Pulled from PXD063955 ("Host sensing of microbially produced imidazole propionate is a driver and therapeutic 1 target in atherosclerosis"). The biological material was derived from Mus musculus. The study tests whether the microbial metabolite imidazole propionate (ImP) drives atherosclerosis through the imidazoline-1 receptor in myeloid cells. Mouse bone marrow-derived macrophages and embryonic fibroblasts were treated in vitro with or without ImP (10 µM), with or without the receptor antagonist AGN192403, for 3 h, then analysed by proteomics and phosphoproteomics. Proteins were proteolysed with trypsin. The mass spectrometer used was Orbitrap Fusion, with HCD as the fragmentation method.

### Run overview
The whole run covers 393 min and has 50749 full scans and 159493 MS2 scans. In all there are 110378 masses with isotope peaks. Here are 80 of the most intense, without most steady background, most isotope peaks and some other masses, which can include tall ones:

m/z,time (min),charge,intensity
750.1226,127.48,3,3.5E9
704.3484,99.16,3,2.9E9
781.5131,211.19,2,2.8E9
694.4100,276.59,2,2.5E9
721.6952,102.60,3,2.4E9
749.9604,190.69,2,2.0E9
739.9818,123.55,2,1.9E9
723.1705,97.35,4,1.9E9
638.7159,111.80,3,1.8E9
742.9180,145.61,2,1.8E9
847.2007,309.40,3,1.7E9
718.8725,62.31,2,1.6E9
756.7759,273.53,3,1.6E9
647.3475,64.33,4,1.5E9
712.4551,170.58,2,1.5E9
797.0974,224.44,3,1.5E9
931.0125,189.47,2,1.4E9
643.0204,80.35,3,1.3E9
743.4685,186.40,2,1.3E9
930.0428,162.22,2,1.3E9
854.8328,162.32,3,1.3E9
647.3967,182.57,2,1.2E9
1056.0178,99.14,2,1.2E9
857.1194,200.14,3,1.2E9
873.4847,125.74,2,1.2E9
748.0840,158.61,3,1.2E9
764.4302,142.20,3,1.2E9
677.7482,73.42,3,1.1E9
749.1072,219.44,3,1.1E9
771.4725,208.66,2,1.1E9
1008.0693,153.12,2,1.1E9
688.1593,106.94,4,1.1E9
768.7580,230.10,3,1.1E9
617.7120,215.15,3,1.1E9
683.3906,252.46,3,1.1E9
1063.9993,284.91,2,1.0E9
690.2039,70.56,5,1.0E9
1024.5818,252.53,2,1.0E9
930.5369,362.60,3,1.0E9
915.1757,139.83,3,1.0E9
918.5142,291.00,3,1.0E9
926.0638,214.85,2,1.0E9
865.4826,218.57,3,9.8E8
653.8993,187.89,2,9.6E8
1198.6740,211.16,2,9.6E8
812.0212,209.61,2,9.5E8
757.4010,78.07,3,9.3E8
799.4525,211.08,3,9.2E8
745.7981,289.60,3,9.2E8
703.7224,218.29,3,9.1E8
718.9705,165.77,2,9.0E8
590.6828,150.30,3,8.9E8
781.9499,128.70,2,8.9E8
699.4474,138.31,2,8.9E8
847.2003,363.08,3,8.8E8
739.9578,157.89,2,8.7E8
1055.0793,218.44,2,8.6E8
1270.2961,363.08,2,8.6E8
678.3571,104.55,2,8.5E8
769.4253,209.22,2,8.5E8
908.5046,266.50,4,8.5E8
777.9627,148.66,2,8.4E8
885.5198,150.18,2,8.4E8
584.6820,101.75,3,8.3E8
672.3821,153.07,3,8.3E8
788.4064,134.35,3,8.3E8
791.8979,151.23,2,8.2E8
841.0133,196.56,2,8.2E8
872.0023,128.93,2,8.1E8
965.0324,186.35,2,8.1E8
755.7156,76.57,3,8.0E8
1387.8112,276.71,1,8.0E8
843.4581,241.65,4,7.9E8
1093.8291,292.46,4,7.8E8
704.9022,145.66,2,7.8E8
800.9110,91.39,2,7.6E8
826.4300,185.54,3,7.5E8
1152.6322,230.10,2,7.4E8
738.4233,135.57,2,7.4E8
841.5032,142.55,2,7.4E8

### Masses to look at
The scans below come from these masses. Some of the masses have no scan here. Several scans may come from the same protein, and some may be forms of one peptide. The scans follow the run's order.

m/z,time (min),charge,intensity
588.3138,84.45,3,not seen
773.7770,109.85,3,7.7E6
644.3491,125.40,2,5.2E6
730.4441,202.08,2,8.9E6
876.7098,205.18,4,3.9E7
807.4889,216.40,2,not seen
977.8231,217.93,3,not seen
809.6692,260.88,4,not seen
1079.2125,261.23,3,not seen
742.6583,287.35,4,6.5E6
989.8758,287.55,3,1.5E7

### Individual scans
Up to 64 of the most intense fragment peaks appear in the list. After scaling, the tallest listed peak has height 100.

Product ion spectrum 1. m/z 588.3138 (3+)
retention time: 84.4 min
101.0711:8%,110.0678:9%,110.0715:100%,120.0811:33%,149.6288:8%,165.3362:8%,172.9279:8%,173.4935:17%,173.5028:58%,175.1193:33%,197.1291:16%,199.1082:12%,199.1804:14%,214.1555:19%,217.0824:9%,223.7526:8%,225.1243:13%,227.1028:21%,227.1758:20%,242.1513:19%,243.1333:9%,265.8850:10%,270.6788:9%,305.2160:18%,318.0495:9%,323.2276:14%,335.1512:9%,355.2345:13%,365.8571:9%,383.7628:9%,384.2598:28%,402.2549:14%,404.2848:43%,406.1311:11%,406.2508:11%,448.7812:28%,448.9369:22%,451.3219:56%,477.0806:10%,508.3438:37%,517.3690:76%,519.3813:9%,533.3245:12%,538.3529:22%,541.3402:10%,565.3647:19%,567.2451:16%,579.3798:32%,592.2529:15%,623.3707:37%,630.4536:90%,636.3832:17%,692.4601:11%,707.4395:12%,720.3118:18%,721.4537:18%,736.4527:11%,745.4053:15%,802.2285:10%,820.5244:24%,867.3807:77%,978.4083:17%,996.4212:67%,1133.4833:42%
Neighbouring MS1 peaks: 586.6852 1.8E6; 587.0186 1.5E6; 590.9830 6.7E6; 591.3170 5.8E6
Sequences that fit:
#1 [TMTpro]-VIIHEFQEQC[Carbamidomethyl]R (very strong, 99%)
Protein: Chromatin assembly factor 1 subunit A (Chaf1a, Q9QWF0)
Identified fragments: 110.07 -> immonium H; 630.45 -> b3+; 867.38 -> y6+; 517.37 -> b2+; 996.42 -> y7+; 404.28 -> b1+; 1133.48 -> y8+; 175.12 -> y1+; 120.08 -> immonium F; 384.26 -> b4++; 448.78 -> b5++; 227.18 -> internal II; 305.22 -> tag ion; 720.31 -> y5+; 978.41 -> y7-H2O+; 567.25 -> y8++; 592.25 -> y4+; 199.18 -> internal II-CO; 335.15 -> y2+; 101.07 -> immonium Q

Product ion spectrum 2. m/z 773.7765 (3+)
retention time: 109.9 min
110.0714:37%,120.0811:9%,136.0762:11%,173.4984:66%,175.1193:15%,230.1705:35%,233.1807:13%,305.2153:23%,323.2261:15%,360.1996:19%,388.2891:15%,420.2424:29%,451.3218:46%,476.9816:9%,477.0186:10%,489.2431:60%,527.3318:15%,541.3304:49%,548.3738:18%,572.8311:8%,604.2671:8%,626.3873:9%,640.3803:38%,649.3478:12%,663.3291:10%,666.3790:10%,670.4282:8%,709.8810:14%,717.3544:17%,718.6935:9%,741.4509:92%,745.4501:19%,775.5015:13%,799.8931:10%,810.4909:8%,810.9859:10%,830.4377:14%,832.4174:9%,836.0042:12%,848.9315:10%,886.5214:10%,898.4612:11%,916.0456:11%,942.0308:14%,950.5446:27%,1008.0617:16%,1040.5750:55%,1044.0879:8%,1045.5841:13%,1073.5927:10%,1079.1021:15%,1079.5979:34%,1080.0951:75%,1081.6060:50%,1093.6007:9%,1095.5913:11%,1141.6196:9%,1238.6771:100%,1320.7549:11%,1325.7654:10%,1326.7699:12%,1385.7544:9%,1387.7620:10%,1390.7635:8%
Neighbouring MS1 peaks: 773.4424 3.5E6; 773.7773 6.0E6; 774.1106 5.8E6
Sequences that fit:
#1 [TMTpro]-DQTK[TMTpro]PTPLILDEQGR (very strong, 99%)
Protein: U4/U6 small nuclear ribonucleoprotein Prp3 (Prpf3, Q922U1)
Identified fragments: 1238.68 -> y11+; 489.24 -> y4+; 1040.58 -> y9+; 541.33 -> b4++; 640.38 -> b6++; 420.24 -> b1+; 950.54 -> y14++; 305.22 -> tag ion; 360.20 -> y3+; 745.45 -> b8++; 717.35 -> y6+; 175.12 -> y1+; 830.44 -> y7+; 942.03 -> y14-NH3++; 649.35 -> b3+; 916.05 -> b11++; 886.52 -> y13++; 1141.62 -> y10+; 604.27 -> y5+

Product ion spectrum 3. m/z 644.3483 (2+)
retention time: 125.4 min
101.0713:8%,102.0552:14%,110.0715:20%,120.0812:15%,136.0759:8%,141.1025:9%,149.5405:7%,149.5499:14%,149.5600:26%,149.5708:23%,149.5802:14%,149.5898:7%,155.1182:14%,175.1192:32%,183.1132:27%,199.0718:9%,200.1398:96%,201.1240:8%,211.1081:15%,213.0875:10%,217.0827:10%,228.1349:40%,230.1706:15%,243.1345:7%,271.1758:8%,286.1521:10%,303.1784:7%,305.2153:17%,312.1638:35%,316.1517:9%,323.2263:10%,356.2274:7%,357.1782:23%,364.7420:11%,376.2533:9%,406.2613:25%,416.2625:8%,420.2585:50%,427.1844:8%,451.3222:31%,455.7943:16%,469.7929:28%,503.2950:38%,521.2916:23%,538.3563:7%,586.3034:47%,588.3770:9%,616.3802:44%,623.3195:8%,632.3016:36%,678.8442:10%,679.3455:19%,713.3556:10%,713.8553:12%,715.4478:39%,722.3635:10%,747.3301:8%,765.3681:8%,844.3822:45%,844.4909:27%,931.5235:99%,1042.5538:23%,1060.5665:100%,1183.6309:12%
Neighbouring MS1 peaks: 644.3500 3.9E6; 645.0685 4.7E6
Sequences that fit: unidentified

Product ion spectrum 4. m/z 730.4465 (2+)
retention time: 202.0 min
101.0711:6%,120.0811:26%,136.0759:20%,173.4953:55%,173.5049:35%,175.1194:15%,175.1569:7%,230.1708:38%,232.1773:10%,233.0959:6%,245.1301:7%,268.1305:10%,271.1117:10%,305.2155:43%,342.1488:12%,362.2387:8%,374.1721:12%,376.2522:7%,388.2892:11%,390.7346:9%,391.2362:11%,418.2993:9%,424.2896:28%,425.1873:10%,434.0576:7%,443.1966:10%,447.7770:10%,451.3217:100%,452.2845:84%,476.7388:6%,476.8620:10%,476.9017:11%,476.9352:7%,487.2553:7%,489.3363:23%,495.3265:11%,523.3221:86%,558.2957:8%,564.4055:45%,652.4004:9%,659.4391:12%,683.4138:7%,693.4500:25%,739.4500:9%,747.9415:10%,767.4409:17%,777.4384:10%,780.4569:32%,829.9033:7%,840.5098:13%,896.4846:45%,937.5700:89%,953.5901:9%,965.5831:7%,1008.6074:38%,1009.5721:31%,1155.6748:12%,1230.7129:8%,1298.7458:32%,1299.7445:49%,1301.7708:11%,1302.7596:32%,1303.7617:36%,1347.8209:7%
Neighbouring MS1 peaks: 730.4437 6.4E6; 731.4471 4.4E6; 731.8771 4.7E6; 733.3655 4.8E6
Sequences that fit:
#1 [TMTpro]-FAPFEIK[TMTpro] (very strong, 99%)
Protein: Chromatin assembly factor 1 subunit A (Chaf1a, Q9QWF0)
Identified fragments: 451.32 -> y1+; 937.57 -> y5+; 523.32 -> b2+; 452.28 -> b1+; 896.48 -> b5+; 564.41 -> y2+; 305.22 -> tag ion; 1008.61 -> y6+; 1009.57 -> b6+; 424.29 -> a1+; 120.08 -> immonium F; 693.45 -> y3+; 767.44 -> b4+; 840.51 -> y4+; 374.17 -> internal PFE; 495.33 -> a2+; 739.45 -> a4+; 487.26 -> internal PFEI; 245.13 -> internal PF

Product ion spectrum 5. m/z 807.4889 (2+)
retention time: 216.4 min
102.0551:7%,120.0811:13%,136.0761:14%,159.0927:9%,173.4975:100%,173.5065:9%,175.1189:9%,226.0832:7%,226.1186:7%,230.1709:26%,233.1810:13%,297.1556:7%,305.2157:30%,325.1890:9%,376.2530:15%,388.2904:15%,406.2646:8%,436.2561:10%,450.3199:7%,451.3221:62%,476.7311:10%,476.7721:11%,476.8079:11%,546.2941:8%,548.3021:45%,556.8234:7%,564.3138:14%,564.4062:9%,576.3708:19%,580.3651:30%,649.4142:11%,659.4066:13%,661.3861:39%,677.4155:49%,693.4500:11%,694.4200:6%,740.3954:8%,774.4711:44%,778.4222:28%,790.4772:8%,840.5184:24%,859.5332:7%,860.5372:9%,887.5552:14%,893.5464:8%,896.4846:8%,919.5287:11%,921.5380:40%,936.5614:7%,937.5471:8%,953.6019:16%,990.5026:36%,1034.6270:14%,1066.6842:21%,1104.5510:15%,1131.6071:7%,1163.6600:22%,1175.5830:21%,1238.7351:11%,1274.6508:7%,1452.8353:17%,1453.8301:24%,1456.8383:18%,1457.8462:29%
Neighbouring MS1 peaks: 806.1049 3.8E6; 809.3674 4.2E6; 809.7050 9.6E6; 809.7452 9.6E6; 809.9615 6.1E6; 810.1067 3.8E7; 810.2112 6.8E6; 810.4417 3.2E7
Sequences that fit:
#1 [TMTpro]-AGDLLFIEK[TMTpro] (very strong, 99%)
Protein: Chromatin assembly factor 1 subunit A (Chaf1a, Q9QWF0)
Identified fragments: 451.32 -> y1+; 548.30 -> b3+; 774.47 -> b5+; 921.54 -> b6+; 661.39 -> b4+; 580.37 -> y2+; 305.22 -> tag ion; 840.52 -> y4+; 1163.66 -> b8+; 1066.68 -> y6+; 953.60 -> y5+; 376.25 -> b1+; 1034.63 -> b7+; 120.08 -> immonium F; 693.45 -> y3+; 1238.74 -> y8+; 893.55 -> a6+; 102.06 -> immonium E

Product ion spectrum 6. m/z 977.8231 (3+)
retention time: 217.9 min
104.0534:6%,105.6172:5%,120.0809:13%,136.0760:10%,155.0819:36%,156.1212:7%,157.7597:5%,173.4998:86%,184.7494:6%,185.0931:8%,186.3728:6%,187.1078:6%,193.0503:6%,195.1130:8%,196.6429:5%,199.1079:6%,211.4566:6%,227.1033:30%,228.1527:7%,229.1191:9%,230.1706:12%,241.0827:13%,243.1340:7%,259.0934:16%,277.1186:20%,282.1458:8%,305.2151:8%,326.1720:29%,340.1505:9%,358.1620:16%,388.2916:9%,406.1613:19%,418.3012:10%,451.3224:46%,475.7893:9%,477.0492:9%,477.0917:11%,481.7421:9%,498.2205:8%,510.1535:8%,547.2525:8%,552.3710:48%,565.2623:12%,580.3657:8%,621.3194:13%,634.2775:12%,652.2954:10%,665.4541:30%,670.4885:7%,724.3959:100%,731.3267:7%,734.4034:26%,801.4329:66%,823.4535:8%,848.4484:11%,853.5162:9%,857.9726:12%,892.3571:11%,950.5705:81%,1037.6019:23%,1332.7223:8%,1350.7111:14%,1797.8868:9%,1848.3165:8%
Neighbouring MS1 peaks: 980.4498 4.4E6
Sequences that fit:
#1 FEEVEEEPEVIPGPPSESPGMLTK[TMTpro] (very strong, 99%)
Protein: U4/U6 small nuclear ribonucleoprotein Prp3 (Prpf3, Q922U1)
Identified fragments: 724.40 -> y11++; 950.57 -> y6+; 801.43 -> y13++; 552.37 -> y2+; 451.32 -> y1+; 155.08 -> internal PG; 665.45 -> y3+; 227.10 -> internal EP; 326.17 -> internal PEV; 1037.60 -> y7+; 277.12 -> b2+; 406.16 -> b3+; 259.09 -> internal EE; 358.16 -> internal EEV; 120.08 -> immonium F; 241.08 -> internal EE-H2O; 634.28 -> b5+; 565.26 -> internal PGPPSE; 857.97 -> y14++; 892.36 -> b7+; 340.15 -> internal EEV-H2O; 475.79 -> y6++; 853.52 -> y5+; 229.12 -> internal EV; 282.15 -> internal PPS; 498.22 -> internal PPSES; 185.09 -> internal PS; 305.22 -> tag ion; 195.11 -> internal PP; 1332.72 -> y10-H2O+; 104.05 -> immonium M; 199.11 -> internal EP-CO

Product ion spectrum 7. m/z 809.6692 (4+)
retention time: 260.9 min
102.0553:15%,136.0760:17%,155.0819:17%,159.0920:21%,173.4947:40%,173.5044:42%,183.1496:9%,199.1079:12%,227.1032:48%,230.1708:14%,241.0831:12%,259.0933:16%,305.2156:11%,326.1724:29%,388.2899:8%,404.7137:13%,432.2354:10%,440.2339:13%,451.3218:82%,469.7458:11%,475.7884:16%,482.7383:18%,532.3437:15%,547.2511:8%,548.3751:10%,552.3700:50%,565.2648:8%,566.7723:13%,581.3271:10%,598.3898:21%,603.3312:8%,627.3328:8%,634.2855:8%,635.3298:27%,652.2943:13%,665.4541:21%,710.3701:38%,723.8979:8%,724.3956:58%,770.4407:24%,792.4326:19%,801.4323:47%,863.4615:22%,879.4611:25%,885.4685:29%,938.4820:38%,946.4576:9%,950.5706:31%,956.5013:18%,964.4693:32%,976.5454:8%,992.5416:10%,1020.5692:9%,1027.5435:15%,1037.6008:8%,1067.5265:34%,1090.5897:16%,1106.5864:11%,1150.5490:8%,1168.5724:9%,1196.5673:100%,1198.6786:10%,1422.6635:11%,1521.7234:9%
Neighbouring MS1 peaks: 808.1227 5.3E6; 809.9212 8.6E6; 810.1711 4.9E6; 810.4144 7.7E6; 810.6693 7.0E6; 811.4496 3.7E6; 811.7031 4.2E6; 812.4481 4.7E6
Against scan 6, this peptide measures about 304.20 Da heavier. Shared peaks include scan 6's y1+, y2+, y3+, y6+, y6++, y7+, y11++ and y13++. Moved by the same mass: that scan's b2+ to 581.33, b3+ to 710.37, b5+ to 938.48, b7+ to 1196.57.
Sequences that fit:
#1 [TMTpro]-FEEVEEEPEVIPGPPSESPGMLTK[TMTpro] (very strong, 99%)
Protein: U4/U6 small nuclear ribonucleoprotein Prp3 (Prpf3, Q922U1)
Identified fragments: 1196.57 -> b7+; 451.32 -> y1+; 724.40 -> y11++; 552.37 -> y2+; 227.10 -> internal EP; 801.43 -> y13++; 938.48 -> b5+; 710.37 -> b3+; 1067.53 -> b6+; 950.57 -> y6+; 326.17 -> internal PEV; 665.45 -> y3+; 792.43 -> y13-H2O++; 155.08 -> internal PG; 475.79 -> y6++; 259.09 -> internal EE; 102.06 -> immonium E; 199.11 -> internal EP-CO; 241.08 -> internal EE-H2O; 1422.66 -> b9+; 305.22 -> tag ion; 581.33 -> b2+; 1168.57 -> a7+; 1521.72 -> b10+; 565.26 -> internal PGPPSE; 1037.60 -> y7+

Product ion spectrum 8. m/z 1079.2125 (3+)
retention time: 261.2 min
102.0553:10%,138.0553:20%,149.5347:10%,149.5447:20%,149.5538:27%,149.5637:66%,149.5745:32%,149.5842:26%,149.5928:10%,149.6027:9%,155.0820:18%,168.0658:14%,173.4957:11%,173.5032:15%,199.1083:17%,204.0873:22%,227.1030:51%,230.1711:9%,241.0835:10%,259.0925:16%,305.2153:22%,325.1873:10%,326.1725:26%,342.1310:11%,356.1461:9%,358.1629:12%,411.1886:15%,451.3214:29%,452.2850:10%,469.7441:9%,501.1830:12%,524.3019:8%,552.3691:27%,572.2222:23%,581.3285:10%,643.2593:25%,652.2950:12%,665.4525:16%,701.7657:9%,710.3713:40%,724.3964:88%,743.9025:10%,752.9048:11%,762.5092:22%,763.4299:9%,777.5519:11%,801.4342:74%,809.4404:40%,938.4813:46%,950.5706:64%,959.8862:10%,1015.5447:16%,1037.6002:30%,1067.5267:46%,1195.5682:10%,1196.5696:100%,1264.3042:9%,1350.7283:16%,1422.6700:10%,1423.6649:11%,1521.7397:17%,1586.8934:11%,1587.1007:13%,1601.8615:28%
Same neutral mass as scan 7, at another charge and at about the same time. Shared peaks include that scan's b10+, y1+, y2+, y3+, y6+, y7+, y11++ and y13++.
Sequences that fit:
#1 [TMTpro]-FEEVEEEPEVIPGPPSESPGMLTK[TMTpro] (strong, 90%)
Protein: U4/U6 small nuclear ribonucleoprotein Prp3 (Prpf3, Q922U1)
Identified fragments: 1196.57 -> b7+; 724.40 -> y11++; 801.43 -> y13++; 950.57 -> y6+; 227.10 -> internal EP; 1067.53 -> b6+; 938.48 -> b5+; 809.44 -> b4+; 710.37 -> b3+; 1037.60 -> y7+; 451.32 -> y1+; 1601.86 -> y13+; 552.37 -> y2+; 326.17 -> internal PEV; 305.22 -> tag ion; 155.08 -> internal PG; 199.11 -> internal EP-CO; 1521.74 -> b10+; 1350.73 -> y10+; 665.45 -> y3+; 259.09 -> internal EE; 411.19 -> internal PPSE; 358.16 -> internal EEV; 1423.66 -> b9+ M+1; 752.90 -> y12++; 241.08 -> internal EE-H2O; 581.33 -> b2+; 102.06 -> immonium E; 452.29 -> b1+; 743.90 -> y12-H2O++; 1422.67 -> b9+; 356.15 -> internal EEP

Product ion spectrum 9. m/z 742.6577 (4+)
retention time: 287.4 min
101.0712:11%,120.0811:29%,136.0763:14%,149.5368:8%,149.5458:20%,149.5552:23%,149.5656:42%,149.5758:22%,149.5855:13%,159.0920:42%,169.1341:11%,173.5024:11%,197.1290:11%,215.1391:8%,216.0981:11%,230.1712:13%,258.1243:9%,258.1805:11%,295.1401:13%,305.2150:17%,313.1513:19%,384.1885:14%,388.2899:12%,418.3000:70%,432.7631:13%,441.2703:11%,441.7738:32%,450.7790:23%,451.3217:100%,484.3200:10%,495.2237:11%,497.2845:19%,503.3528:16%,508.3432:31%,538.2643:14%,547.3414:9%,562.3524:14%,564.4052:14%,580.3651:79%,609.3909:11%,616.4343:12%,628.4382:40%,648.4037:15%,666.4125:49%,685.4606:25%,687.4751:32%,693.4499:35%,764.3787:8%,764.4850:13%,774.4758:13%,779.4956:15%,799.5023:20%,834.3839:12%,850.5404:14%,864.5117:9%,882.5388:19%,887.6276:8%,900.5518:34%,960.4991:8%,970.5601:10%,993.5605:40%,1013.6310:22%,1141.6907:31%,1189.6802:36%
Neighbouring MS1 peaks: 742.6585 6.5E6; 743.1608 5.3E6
Sequences that fit:
#1 [TMTpro]-LPIGNTIQPSQAATFMNDAIEK[TMTpro] (very strong, 99%)
Protein: U4/U6 small nuclear ribonucleoprotein Prp3 (Prpf3, Q922U1)
Identified fragments: 451.32 -> y1+; 580.37 -> y2+; 418.30 -> b1+; 993.56 -> y6+; 628.44 -> b3+; 693.45 -> y3+; 900.55 -> b6+; 1141.69 -> b8+; 120.08 -> immonium F; 685.46 -> b4+; 1013.63 -> b7+; 799.50 -> b5+; 313.15 -> internal QPS; 882.54 -> b6-H2O+; 497.28 -> y6++; 305.22 -> tag ion; 384.19 -> internal PSQA; 562.35 -> y2-H2O+; 295.14 -> internal QPS-H2O; 764.49 -> y4+; 216.10 -> internal NT; 197.13 -> internal TI-H2O; 101.07 -> immonium Q; 215.14 -> internal TI

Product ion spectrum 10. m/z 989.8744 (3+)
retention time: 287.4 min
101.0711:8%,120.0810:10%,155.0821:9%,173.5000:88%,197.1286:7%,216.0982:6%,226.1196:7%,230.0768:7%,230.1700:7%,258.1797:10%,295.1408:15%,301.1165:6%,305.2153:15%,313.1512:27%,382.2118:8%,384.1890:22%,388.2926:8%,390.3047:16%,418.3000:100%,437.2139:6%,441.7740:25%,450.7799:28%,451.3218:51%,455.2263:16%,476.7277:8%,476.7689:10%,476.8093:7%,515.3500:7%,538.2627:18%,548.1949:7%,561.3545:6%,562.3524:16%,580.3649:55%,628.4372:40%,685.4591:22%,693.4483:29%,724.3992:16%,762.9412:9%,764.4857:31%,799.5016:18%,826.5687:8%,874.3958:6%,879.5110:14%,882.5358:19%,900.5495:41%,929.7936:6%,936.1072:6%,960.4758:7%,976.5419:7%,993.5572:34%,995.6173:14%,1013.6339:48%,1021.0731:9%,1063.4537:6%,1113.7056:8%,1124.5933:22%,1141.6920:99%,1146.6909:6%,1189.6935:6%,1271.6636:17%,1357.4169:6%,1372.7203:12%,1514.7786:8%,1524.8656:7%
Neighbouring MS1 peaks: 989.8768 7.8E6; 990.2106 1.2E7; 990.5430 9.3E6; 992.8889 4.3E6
The same neutral mass as scan 9, at another charge and at about the same time. The peaks in common include scan 9's b6+, b7+, b8+, y1+, y2+, y3+, y4+ and y6+.
Sequences that fit:
#1 [TMTpro]-LPIGNTIQPSQAATFMNDAIEK[TMTpro] (very strong, 99%)
Protein: U4/U6 small nuclear ribonucleoprotein Prp3 (Prpf3, Q922U1)
Identified fragments: 418.30 -> b1+; 1141.69 -> b8+; 580.36 -> y2+; 451.32 -> y1+; 1013.63 -> b7+; 900.55 -> b6+; 628.44 -> b3+; 993.56 -> y6+; 764.49 -> y4+; 693.45 -> y3+; 313.15 -> internal QPS; 384.19 -> internal PSQA; 685.46 -> b4+; 1124.59 -> y7+; 882.54 -> b6-H2O+; 799.50 -> b5+; 1271.66 -> y8+; 455.23 -> internal PSQAA; 390.30 -> a1+; 562.35 -> y2-H2O+; 295.14 -> internal QPS-H2O; 305.22 -> tag ion; 995.62 -> b7-H2O+; 879.51 -> y5+; 1372.72 -> y9+; 120.08 -> immonium F; 101.07 -> immonium Q; 1514.78 -> y11+; 382.21 -> internal PIGN; 515.35 -> b2+; 226.12 -> internal QP; 230.08 -> internal ND; 1524.87 -> b12+; 216.10 -> internal NT; 301.12 -> internal NDA

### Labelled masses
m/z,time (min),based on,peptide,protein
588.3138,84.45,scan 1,[TMTpro]-VIIHEFQEQC[Carbamidomethyl]R,Chaf1a
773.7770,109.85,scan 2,[TMTpro]-DQTK[TMTpro]PTPLILDEQGR,Prpf3
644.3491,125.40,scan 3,unlabelled,-
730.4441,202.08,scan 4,[TMTpro]-FAPFEIK[TMTpro],Chaf1a
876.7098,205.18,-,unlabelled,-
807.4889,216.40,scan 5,[TMTpro]-AGDLLFIEK[TMTpro],Chaf1a
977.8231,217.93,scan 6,FEEVEEEPEVIPGPPSESPGMLTK[TMTpro],Prpf3
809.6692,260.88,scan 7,[TMTpro]-FEEVEEEPEVIPGPPSESPGMLTK[TMTpro],Prpf3
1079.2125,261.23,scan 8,[TMTpro]-FEEVEEEPEVIPGPPSESPGMLTK[TMTpro],Prpf3
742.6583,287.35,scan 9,[TMTpro]-LPIGNTIQPSQAATFMNDAIEK[TMTpro],Prpf3
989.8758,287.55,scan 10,[TMTpro]-LPIGNTIQPSQAATFMNDAIEK[TMTpro],Prpf3

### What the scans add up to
- Scans 1, 4 and 5: 3 peptides of Chromatin assembly factor 1 subunit A (Chaf1a, Q9QWF0). These scans cover residues 212-220, 447-453 and 731-741 of its 911 residues.
- Scans 2, 6, 7, 8, 9 and 10: 3 peptides of U4/U6 small nuclear ribonucleoprotein Prp3 (Prpf3, Q922U1). These scans cover residues 116-139, 181-202 and 249-263 of its 683 residues.